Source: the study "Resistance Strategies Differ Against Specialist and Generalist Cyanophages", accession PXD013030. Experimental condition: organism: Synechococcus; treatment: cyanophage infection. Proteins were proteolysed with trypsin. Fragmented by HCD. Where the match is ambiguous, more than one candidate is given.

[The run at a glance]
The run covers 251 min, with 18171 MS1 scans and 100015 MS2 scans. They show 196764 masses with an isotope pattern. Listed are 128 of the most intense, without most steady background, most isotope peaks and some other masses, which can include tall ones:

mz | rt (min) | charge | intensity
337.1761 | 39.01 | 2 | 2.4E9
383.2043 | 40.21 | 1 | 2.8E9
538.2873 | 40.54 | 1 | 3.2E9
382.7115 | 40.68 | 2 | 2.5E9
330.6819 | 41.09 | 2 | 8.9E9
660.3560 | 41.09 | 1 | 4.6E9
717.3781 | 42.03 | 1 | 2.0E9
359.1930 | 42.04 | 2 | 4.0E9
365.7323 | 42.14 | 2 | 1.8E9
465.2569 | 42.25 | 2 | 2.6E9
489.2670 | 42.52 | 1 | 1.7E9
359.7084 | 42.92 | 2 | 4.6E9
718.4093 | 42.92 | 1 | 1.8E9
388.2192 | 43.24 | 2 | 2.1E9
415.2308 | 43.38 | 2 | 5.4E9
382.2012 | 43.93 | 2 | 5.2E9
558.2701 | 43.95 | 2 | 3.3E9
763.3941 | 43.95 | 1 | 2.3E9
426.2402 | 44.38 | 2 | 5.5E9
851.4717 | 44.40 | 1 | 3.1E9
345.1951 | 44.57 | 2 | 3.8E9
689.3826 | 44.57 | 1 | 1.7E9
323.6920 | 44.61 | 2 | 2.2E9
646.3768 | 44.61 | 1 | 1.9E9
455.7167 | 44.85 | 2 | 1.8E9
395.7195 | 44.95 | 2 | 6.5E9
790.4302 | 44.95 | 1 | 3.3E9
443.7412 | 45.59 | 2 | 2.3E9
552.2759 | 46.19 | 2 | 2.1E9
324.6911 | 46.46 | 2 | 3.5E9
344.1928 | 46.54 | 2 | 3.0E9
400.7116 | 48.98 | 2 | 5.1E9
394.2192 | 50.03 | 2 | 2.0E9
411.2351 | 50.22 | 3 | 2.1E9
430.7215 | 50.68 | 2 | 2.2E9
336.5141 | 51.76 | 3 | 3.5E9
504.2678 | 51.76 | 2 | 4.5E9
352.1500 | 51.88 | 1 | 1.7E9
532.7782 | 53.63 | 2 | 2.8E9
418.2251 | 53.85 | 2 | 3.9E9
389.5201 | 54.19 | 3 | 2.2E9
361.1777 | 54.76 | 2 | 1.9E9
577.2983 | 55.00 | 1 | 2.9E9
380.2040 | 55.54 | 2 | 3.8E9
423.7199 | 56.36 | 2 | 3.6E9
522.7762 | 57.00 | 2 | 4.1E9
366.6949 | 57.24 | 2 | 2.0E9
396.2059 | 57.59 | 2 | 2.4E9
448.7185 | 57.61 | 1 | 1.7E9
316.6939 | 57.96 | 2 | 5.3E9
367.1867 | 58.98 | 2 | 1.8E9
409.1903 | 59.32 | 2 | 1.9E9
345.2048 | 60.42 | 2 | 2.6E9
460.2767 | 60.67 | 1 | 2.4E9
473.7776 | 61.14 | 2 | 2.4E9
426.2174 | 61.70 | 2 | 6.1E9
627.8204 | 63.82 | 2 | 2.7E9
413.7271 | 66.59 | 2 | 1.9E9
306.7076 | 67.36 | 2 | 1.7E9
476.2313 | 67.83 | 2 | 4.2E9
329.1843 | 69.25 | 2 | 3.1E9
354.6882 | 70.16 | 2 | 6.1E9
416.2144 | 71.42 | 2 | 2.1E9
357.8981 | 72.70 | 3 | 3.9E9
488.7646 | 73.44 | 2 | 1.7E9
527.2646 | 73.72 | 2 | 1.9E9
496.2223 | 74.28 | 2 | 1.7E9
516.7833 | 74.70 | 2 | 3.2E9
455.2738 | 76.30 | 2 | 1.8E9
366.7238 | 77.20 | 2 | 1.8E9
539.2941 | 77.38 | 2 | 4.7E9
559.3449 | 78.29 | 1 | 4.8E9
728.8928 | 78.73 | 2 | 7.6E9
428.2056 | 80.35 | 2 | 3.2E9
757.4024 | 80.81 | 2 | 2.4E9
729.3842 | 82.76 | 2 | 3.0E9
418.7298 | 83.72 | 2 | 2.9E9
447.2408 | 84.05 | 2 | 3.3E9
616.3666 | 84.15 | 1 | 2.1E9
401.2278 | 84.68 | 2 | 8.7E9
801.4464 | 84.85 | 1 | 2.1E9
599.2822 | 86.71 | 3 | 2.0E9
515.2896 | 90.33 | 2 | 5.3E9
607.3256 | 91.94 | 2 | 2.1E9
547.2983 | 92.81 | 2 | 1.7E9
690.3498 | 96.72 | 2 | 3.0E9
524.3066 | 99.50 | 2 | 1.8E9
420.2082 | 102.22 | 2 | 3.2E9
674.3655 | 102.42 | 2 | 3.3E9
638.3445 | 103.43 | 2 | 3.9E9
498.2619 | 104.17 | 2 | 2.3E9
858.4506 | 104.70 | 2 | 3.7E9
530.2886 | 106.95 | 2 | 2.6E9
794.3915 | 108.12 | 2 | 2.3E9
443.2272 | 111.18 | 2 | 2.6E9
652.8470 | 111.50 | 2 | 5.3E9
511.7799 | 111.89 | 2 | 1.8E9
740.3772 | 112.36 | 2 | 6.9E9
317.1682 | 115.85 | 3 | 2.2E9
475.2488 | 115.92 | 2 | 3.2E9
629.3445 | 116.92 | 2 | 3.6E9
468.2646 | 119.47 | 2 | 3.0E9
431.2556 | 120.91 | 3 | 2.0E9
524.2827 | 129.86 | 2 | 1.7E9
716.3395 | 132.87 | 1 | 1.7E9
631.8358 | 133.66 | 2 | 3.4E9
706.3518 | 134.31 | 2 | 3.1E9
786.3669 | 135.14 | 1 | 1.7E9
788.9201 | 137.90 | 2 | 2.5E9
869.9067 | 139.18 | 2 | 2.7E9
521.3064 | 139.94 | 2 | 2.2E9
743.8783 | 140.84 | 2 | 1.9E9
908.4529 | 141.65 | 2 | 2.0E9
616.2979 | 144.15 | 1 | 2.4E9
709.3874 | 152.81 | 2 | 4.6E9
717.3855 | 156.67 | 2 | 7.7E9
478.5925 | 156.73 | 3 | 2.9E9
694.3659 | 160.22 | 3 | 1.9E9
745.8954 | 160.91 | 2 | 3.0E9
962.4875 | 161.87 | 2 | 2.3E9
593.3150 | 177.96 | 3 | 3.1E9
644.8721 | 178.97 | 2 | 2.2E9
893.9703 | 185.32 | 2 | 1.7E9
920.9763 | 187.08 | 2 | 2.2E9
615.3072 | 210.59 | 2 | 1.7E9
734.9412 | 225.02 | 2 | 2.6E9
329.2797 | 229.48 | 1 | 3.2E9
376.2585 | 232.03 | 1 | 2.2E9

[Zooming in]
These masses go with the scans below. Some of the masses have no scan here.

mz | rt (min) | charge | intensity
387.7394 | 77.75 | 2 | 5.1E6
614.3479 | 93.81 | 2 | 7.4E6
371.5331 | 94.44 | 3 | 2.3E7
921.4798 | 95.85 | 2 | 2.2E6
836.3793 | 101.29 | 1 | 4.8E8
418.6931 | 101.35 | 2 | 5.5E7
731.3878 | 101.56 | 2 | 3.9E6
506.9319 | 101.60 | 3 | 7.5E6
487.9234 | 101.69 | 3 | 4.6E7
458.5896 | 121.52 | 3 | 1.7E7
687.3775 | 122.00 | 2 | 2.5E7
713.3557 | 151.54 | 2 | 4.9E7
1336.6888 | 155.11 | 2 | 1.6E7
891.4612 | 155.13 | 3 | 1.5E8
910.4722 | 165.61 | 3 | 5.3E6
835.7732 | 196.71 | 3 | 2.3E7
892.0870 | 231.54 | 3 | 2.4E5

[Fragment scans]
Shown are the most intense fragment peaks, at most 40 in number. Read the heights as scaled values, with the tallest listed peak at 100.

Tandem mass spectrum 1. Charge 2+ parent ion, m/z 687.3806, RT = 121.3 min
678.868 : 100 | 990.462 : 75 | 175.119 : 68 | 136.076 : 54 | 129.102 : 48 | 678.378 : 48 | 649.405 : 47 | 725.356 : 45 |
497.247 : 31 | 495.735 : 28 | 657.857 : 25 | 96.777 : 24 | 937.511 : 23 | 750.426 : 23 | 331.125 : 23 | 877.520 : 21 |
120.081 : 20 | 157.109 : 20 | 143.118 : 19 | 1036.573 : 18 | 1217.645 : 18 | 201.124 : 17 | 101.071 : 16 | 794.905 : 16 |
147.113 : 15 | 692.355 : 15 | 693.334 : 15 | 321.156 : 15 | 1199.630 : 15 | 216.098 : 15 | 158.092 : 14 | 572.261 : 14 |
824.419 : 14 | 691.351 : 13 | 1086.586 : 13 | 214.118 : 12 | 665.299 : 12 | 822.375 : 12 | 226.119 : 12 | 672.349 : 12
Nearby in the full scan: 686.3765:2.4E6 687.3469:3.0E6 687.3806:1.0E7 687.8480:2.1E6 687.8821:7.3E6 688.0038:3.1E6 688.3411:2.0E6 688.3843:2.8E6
Peptide candidates:
1) RPQDLDVIVYR - 99%
Identified fragments: 678.868 (parent-NH3 2+), 175.119 (y_1), 136.076 (imm. Y), 678.378 (parent-H2O 2+), 649.405 (y_5), 725.356 (b_6), 497.247 (b_4), 937.511 (b_8), 877.520 (y_7), 157.109 (y_1-H2O), 1036.573 (b_9), 1217.645 (y_10), 101.071 (imm. Q), 321.156 (y_2-NH3), 1199.630 (b_10), 158.092 (y_1-NH3), 824.419 (b_7), 226.119 (PQ internal)

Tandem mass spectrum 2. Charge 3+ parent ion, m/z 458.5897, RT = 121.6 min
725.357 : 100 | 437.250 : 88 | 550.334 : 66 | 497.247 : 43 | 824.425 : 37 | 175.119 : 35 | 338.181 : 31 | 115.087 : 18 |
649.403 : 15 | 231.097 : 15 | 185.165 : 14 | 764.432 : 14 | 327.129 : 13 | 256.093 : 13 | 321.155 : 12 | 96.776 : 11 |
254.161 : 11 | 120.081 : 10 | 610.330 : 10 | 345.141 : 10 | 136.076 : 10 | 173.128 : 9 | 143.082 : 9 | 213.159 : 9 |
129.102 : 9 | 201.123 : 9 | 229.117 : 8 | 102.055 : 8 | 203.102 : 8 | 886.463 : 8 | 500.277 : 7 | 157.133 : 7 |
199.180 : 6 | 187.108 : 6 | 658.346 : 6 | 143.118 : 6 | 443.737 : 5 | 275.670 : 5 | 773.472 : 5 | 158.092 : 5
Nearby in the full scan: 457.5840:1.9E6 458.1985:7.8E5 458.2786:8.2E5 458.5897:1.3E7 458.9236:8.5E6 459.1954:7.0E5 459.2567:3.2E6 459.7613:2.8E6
The same neutral mass as scan 1, in a different charge state and at about the same time. The peaks in common include that scan's b_4, b_6, b_7, y_1 and y_5.
Peptide candidates:
1) RPQDLDVIVYR - 99%
Identified fragments: 725.357 (b_6), 437.250 (y_3), 550.334 (y_4), 497.247 (b_4), 824.425 (b_7), 175.119 (y_1), 338.181 (y_2), 649.403 (y_5), 185.165 (VI-CO internal), 764.432 (y_6), 321.155 (y_2-NH3), 254.161 (b_2), 610.330 (b_5), 136.076 (imm. Y), 213.159 (VI internal), 201.123 (DL-CO internal), 229.117 (DL internal), 275.670 (y_4 2+), 158.092 (y_1-NH3)

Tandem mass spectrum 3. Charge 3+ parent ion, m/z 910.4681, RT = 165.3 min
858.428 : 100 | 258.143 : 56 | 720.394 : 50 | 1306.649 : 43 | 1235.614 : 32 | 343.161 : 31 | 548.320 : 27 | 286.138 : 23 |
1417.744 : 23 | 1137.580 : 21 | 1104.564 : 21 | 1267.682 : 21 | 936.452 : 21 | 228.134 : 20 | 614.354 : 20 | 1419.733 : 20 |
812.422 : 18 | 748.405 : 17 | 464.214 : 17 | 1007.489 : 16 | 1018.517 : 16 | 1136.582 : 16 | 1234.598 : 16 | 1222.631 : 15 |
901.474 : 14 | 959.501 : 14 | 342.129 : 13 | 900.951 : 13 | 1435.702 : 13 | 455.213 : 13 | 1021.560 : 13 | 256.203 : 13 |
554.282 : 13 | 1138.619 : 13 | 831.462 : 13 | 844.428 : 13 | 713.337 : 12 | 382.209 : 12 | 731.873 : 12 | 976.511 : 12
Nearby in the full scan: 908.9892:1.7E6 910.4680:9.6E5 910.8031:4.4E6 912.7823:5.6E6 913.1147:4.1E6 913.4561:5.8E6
Peptide candidates:
1) [+57.0215]-DLGIEQVKPETPTQDTTVPAYLEK - 30%
2) D[+57.0215]LGIEQVKPETPTQDTTVPAYLEK - 5%
The fragments leave the site open.
Identified fragments, taking the likeliest candidate: 258.143 (a_2), 720.394 (y_6), 343.161 (b_3), 286.138 (b_2), 1137.580 (y_20 2+), 812.422 (b_7), 1136.582 (y_10), 1222.631 (y_22 2+), 959.501 (y_17 2+), 1021.560 (y_9), 713.337 (b_6), 731.873 (y_13 2+)

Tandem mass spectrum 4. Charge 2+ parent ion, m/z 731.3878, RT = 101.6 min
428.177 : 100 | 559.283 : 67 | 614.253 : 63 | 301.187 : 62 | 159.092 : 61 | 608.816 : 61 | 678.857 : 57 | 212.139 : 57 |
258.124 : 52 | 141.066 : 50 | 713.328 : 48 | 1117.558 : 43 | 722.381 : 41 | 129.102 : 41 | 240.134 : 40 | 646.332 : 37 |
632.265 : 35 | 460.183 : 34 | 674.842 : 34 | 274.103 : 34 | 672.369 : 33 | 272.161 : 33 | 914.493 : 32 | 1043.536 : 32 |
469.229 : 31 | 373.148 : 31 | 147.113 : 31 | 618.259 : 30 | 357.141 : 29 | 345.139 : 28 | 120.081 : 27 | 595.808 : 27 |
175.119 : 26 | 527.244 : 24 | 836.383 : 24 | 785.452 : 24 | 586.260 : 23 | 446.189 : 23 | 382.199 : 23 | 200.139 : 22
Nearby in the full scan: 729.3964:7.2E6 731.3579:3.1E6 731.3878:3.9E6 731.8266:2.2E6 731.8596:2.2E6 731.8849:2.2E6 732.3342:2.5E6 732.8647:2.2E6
Peptide candidates:
1) LGTFEELKENPGK - 90%
Identified fragments: 301.187 (y_3), 722.381 (parent-H2O 2+), 129.102 (y_1-H2O), 646.332 (y_11 2+), 674.842 (y_12 2+), 672.369 (y_6), 272.161 (b_3), 914.493 (y_8), 1043.536 (y_9), 147.113 (y_1), 120.081 (imm. F), 595.808 (y_10 2+), 527.244 (y_5-NH3), 785.452 (y_7)

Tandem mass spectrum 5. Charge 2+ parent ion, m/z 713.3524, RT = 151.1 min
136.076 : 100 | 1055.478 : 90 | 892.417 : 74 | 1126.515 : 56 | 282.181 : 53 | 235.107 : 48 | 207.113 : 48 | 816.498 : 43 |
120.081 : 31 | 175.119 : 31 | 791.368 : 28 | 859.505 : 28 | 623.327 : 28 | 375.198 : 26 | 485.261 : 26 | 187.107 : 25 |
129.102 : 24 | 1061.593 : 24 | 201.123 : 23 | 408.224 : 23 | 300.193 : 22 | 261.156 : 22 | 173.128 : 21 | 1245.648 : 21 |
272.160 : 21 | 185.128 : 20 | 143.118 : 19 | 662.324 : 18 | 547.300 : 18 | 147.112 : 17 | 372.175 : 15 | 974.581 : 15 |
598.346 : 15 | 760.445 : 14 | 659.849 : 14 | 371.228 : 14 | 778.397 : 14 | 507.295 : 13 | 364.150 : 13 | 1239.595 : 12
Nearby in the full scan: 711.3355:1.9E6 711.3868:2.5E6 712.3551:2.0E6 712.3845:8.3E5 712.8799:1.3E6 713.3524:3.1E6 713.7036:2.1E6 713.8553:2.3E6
Peptide candidates:
1) VSLAYTEDSVWR - 99%
Identified fragments: 136.076 (imm. Y), 1055.478 (y_8), 892.417 (y_7), 1126.515 (y_9), 282.181 (b_3-H2O), 235.107 (AY internal), 207.113 (AY-CO internal), 175.119 (y_1), 791.368 (y_6), 187.107 (b_2), 201.123 (SL internal), 300.193 (b_3), 173.128 (SL-CO internal), 272.160 (SLA internal), 185.128 (LA internal), 662.324 (y_5), 547.300 (y_4), 371.228 (b_4), 1239.595 (y_10)

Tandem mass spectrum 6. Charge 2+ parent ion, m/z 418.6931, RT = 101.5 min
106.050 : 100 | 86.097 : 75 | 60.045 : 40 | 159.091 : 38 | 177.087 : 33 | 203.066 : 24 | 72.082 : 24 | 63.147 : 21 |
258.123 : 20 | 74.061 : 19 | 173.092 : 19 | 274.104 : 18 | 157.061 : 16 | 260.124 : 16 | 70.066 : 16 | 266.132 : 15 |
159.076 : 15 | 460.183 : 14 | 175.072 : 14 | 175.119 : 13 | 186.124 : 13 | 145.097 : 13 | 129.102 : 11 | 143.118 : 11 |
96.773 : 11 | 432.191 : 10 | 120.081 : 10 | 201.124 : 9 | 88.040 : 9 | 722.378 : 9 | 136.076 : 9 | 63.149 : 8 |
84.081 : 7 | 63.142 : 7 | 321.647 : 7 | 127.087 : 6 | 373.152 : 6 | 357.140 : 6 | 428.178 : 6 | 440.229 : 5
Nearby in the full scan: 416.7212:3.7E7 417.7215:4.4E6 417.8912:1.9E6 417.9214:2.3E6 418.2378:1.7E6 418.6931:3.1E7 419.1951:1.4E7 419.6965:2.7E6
Peptide candidates:
1) SDAWVTAS - 98%
Identified fragments: 106.050 (y_1), 60.045 (a_1), 159.091 (imm. W), 177.087 (y_2), 203.066 (b_2), 72.082 (imm. V), 258.123 (AW internal), 74.061 (imm. T), 173.092 (TA internal), 274.104 (b_3), 260.124 (y_3-H2O), 159.076 (y_2-H2O), 460.183 (b_4), 175.072 (a_2), 145.097 (TA-CO internal), 432.191 (a_4), 201.124 (VT internal), 88.040 (y_1-H2O), 373.152 (DAW internal)

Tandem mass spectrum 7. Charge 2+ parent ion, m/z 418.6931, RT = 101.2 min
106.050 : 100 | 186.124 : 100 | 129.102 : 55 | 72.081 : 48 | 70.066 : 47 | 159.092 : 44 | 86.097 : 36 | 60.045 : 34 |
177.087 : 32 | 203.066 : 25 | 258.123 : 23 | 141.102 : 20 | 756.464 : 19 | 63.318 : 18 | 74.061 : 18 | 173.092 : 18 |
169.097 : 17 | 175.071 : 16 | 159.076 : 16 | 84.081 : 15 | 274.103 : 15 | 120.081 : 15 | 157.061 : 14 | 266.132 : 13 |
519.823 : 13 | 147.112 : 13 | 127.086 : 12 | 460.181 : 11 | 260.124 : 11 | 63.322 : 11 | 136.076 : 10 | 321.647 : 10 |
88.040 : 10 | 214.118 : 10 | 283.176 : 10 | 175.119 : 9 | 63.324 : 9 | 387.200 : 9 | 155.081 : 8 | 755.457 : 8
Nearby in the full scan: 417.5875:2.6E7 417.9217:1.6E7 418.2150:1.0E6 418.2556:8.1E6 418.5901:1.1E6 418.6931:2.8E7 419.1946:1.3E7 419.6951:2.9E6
Same precursor as scan 6 and at about the same time. Shared peaks include scan 6's b_2, b_3, b_4, y_1 and y_2.
Peptide candidates:
1) SDAWVTAS - 98%
Identified fragments: 106.050 (y_1), 72.081 (imm. V), 159.092 (imm. W), 60.045 (a_1), 177.087 (y_2), 203.066 (b_2), 74.061 (imm. T), 175.071 (a_2), 159.076 (y_2-H2O), 274.103 (b_3), 460.181 (b_4), 260.124 (y_3-H2O), 88.040 (y_1-H2O), 387.200 (WVT internal)

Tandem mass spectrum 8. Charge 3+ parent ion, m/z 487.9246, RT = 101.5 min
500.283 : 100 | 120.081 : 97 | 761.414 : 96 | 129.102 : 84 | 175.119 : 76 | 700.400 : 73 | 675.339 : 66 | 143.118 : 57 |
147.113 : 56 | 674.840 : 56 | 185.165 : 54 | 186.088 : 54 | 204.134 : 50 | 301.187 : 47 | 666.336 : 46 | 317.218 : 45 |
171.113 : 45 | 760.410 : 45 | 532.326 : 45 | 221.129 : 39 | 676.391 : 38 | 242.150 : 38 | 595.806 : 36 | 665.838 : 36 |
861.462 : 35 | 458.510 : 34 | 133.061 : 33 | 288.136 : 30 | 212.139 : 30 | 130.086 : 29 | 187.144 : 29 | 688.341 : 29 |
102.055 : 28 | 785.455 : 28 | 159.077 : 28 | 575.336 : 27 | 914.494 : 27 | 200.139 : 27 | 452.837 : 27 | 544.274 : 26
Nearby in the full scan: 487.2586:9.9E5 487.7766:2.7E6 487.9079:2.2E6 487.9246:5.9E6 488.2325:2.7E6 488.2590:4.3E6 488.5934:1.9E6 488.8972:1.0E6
The same neutral mass as scan 4, at another charge and at about the same time. Recurring here: that scan's y_1, y_3, y_7, y_8, y_10 2+ and y_12 2+.
Peptide candidates:
1) LGTFEELKENPGK - 99%
Identified fragments: 120.081 (imm. F), 129.102 (y_1-H2O), 675.339 (y_12 2+ isotope), 143.118 (a_2), 147.113 (y_1), 674.840 (y_12 2+), 204.134 (y_2), 301.187 (y_3), 666.336 (y_12-H2O 2+ isotope), 171.113 (b_2), 595.806 (y_10 2+), 665.838 (y_12-H2O 2+), 130.086 (y_1-NH3), 102.055 (imm. E), 785.455 (y_7), 914.494 (y_8), 544.274 (y_5)

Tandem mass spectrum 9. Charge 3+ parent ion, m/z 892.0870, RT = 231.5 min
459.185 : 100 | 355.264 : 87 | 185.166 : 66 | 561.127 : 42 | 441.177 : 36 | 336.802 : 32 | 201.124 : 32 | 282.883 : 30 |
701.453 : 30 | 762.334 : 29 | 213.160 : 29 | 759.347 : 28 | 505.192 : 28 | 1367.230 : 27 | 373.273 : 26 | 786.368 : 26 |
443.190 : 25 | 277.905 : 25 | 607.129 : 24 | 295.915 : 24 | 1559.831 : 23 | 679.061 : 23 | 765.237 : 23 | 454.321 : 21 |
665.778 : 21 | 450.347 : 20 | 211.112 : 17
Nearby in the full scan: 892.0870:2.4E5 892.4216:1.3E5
Peptide candidates: no peptide assigned

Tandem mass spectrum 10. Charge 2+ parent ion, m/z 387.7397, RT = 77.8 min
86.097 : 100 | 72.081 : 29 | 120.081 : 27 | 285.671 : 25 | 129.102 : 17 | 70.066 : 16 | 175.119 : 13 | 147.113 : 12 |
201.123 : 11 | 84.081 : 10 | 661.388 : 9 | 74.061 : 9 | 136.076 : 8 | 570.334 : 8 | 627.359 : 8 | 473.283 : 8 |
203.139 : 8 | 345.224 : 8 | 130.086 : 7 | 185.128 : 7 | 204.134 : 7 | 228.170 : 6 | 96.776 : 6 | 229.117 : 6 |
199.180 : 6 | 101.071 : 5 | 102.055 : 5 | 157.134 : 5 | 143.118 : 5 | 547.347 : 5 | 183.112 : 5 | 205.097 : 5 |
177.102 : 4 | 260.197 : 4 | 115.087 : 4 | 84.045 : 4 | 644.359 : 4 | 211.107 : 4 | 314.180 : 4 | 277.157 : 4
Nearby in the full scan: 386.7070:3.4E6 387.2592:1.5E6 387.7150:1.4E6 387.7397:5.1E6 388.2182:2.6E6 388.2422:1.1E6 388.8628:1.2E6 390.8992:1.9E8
Peptide candidates:
1) LNSSLLK - 98%
Identified fragments: 86.097 (imm. L/I), 129.102 (y_1-H2O), 147.113 (y_1), 84.081 (imm. K-NH3), 661.388 (y_6), 130.086 (y_1-NH3), 547.347 (y_5), 260.197 (y_2), 644.359 (y_6-NH3), 211.107 (b_2-NH3)
Probably mixed in: FGPQGIR, charge 2, m/z 387.72; its peaks: 175.119 (y_1), 205.097 (b_2), 345.224 (y_3), 473.283 (y_4), 570.334 (y_5), 627.359 (y_6)

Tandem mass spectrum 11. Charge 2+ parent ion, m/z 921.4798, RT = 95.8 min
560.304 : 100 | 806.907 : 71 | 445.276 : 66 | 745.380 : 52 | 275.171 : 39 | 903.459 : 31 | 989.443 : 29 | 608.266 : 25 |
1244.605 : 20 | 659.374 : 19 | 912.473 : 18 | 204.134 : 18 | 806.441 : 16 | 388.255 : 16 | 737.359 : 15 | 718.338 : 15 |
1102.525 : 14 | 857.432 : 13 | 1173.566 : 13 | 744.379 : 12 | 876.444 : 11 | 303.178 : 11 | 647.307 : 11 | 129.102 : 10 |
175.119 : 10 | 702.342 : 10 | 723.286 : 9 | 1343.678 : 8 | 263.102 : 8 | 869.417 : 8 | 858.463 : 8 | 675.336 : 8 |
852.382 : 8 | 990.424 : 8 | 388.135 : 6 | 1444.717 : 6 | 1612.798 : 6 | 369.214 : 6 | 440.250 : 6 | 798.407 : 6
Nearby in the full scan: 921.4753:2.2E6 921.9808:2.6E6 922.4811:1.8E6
Peptide candidates:
1) KTPATVAAIHDSAFEQR - 99%
Identified fragments: 806.907 (y_15 2+), 989.443 (y_8), 1244.605 (y_11), 912.473 (parent-H2O 2+), 737.359 (y_6), 1102.525 (y_9), 857.432 (y_16 2+), 1173.566 (y_10), 303.178 (y_2), 175.119 (y_1), 1343.678 (y_12), 852.382 (y_7), 1444.717 (y_13), 1612.798 (y_15), 369.214 (PATV internal), 440.250 (PATVA internal)

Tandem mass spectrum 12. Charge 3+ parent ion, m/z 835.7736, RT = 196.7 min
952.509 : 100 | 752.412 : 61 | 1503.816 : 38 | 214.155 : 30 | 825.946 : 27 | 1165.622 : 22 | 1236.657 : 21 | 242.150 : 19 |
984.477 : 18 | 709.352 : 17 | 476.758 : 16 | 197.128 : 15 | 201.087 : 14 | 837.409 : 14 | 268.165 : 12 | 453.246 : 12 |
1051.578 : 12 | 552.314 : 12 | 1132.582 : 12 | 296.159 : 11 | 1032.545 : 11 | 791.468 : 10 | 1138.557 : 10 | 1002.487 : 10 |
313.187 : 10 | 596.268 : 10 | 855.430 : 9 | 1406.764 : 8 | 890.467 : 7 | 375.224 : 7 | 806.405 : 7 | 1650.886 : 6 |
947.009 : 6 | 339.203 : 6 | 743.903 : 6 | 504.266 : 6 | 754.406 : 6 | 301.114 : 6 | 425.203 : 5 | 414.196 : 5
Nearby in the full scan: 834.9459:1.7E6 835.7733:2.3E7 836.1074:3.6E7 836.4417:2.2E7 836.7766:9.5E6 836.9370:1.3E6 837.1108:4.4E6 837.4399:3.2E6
Peptide candidates:
1) QLAEGNLEFPGLANVPTHLELDK - 99%
Identified fragments: 952.509 (y_8), 752.412 (y_14 2+), 1503.816 (y_14), 214.155 (a_2), 825.946 (y_15 2+), 1165.622 (y_10), 1236.657 (y_11), 242.150 (b_2), 984.477 (b_9-H2O), 709.352 (b_7-NH3), 476.758 (y_8 2+), 197.128 (VP internal), 201.087 (AE internal), 837.409 (b_8-H2O), 268.165 (PGL internal), 453.246 (PGLAN internal), 1051.578 (y_9), 552.314 (PGLANV internal), 1132.582 (y_21 2+), 296.159 (b_3-NH3), 1032.545 (y_19 2+), 1138.557 (b_11-H2O), 1002.487 (b_9), 313.187 (b_3), 596.268 (b_6-NH3), 1406.764 (y_13), 890.467 (y_16 2+), 375.224 (y_3), 1650.886 (y_15), 947.009 (y_17 2+), 339.203 (PGLA internal), 743.903 (y_14-NH3 2+), 504.266 (y_4), 754.406 (y_6), 301.114 (EGN internal), 425.203 (b_4-NH3), 414.196 (EGNL internal)

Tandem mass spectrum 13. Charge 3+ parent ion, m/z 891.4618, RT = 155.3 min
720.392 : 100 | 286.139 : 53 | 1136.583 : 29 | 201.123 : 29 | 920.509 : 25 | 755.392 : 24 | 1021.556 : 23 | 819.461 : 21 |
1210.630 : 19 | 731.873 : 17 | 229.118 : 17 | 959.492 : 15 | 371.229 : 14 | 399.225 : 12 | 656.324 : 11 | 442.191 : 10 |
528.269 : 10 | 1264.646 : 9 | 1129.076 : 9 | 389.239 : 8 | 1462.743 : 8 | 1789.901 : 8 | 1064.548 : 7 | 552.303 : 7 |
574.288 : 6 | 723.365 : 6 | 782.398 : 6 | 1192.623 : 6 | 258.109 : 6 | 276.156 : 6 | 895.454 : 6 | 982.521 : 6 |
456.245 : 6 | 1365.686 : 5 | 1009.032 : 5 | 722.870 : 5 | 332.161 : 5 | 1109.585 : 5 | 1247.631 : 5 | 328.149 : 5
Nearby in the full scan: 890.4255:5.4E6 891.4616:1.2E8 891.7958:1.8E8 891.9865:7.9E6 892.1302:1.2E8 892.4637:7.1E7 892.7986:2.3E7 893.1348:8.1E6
Peptide candidates:
1) DLGIEQVKPETPTQDTTVPAYLEK - 99%
Identified fragments: 720.392 (y_6), 286.139 (b_3), 1136.583 (y_10), 201.123 (a_2), 920.509 (y_8), 755.392 (b_7), 1021.556 (y_9), 819.461 (y_7), 1210.630 (b_11), 731.873 (y_13 2+), 229.118 (b_2), 959.492 (y_17 2+), 371.229 (y_3-H2O), 399.225 (b_4), 656.324 (b_6), 442.191 (PTQD internal), 528.269 (b_5), 1264.646 (y_11), 1129.076 (y_20-NH3 2+), 389.239 (y_3), 1462.743 (y_13), 1064.548 (y_19-NH3 2+), 552.303 (y_4), 574.288 (PAYLE internal), 723.365 (y_13-NH3 2+), 782.398 (y_14 2+), 1192.623 (b_11-H2O), 258.109 (EQ internal), 276.156 (y_2), 895.454 (y_16 2+), 456.245 (KPET internal), 1365.686 (y_12), 1009.032 (y_18 2+), 722.870 (y_13-H2O 2+), 332.161 (PAY internal), 1109.585 (b_10), 328.149 (PET internal)

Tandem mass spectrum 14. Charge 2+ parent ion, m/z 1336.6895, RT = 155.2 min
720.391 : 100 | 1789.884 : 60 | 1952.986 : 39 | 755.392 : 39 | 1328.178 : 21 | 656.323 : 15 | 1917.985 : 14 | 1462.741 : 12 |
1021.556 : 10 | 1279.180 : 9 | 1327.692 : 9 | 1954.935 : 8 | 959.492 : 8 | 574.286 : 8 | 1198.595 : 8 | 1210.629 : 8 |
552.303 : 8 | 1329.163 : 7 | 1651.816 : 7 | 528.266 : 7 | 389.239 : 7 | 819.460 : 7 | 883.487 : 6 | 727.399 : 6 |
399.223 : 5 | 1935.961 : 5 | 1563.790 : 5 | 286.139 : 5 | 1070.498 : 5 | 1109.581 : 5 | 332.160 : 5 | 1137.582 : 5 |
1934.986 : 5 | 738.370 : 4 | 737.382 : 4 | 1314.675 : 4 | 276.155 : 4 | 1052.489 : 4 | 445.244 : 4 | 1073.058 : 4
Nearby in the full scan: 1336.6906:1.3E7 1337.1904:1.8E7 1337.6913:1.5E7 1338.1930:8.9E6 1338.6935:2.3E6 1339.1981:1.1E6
The same neutral mass as scan 13, in a different charge state and at about the same time. Recurring here: that scan's y_2, y_3, y_4, y_6, y_7, y_9, y_13 and y_17 2+.
Peptide candidates:
1) DLGIEQVKPETPTQDTTVPAYLEK - 99%
Identified fragments: 720.391 (y_6), 1789.884 (y_16), 1952.986 (b_18), 755.392 (b_7), 1328.178 (parent-NH3 2+), 656.323 (b_6), 1917.985 (y_17), 1462.741 (y_13), 1021.556 (y_9), 1279.180 (y_23 2+), 1327.692 (parent-H2O 2+), 959.492 (y_17 2+), 574.286 (PAYLE internal), 1210.629 (b_11), 552.303 (y_4), 1651.816 (b_15), 528.266 (b_5), 389.239 (y_3), 819.460 (y_7), 883.487 (b_8), 727.399 (a_7), 399.223 (b_4), 1935.961 (b_18-NH3), 1563.790 (y_14), 286.139 (b_3), 1109.581 (b_10), 332.160 (PAY internal), 1137.582 (y_20 2+), 738.370 (b_7-NH3), 737.382 (b_7-H2O), 276.155 (y_2), 445.244 (PAYL internal), 1073.058 (y_19 2+)

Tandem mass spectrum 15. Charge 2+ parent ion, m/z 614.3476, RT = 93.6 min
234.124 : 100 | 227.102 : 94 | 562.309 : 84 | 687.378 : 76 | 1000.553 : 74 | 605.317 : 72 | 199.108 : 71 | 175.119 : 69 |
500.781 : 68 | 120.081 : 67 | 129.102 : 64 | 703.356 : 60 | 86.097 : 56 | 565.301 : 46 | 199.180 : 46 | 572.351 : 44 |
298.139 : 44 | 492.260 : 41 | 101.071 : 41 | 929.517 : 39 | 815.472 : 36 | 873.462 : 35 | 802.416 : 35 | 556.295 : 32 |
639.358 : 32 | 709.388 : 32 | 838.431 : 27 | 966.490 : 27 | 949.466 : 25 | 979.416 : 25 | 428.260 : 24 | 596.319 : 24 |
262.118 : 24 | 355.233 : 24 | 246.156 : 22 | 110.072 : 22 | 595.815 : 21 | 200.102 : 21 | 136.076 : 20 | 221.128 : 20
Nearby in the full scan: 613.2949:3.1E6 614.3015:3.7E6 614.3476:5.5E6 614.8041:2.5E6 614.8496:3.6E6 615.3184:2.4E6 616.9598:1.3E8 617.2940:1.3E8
Peptide candidates:
1) LIQAVGAM[+15.9949]PGVR - 90%
Identified fragments: 175.119 (y_1), 703.356 (y_7), 86.097 (imm. L/I), 199.180 (a_2), 101.071 (imm. Q), 873.462 (y_9), 802.416 (y_8), 639.358 (y_7-CH4SO), 428.260 (y_4), 355.233 (b_3)

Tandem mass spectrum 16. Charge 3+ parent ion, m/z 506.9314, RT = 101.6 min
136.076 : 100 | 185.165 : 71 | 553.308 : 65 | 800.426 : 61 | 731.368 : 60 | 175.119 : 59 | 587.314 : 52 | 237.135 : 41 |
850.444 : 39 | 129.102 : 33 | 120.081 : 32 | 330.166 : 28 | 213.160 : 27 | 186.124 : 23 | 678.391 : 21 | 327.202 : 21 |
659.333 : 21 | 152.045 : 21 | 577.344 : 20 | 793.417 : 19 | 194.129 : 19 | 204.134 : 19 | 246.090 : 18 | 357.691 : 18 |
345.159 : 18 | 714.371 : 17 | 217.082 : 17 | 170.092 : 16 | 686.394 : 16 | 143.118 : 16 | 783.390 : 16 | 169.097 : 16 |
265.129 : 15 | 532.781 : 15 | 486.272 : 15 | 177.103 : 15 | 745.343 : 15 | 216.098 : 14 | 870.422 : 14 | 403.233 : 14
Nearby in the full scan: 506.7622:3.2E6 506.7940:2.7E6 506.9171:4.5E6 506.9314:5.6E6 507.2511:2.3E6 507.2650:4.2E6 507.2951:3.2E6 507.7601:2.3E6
Peptide candidates:
1) [+57.0215]-LGTFEELKENPGK - 20%
2) LGTFEELK[+57.0215]ENPGK - 5%
The fragments leave the site open.
Identified fragments, taking the likeliest candidate: 129.102 (y_1-H2O), 120.081 (imm. F), 186.124 (y_2-H2O), 204.134 (y_2), 143.118 (a_1)

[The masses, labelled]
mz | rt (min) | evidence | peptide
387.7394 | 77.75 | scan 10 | LNSSLLK
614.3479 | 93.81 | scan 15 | LIQAVGAM[+15.9949]PGVR
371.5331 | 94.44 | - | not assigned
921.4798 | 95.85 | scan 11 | KTPATVAAIHDSAFEQR
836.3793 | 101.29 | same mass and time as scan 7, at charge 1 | SDAWVTAS
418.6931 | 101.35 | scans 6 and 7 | SDAWVTAS
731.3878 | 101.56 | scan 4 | LGTFEELKENPGK
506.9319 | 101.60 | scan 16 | [+57.0215]-LGTFEELKENPGK (only a guess)
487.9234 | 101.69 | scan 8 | LGTFEELKENPGK
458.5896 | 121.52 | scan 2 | RPQDLDVIVYR
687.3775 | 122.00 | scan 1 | RPQDLDVIVYR
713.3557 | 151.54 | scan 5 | VSLAYTEDSVWR
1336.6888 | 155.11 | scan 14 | DLGIEQVKPETPTQDTTVPAYLEK
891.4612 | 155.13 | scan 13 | DLGIEQVKPETPTQDTTVPAYLEK
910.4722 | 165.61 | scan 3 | [+57.0215]-DLGIEQVKPETPTQDTTVPAYLEK (only a guess)
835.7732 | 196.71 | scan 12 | QLAEGNLEFPGLANVPTHLELDK
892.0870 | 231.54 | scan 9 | not assigned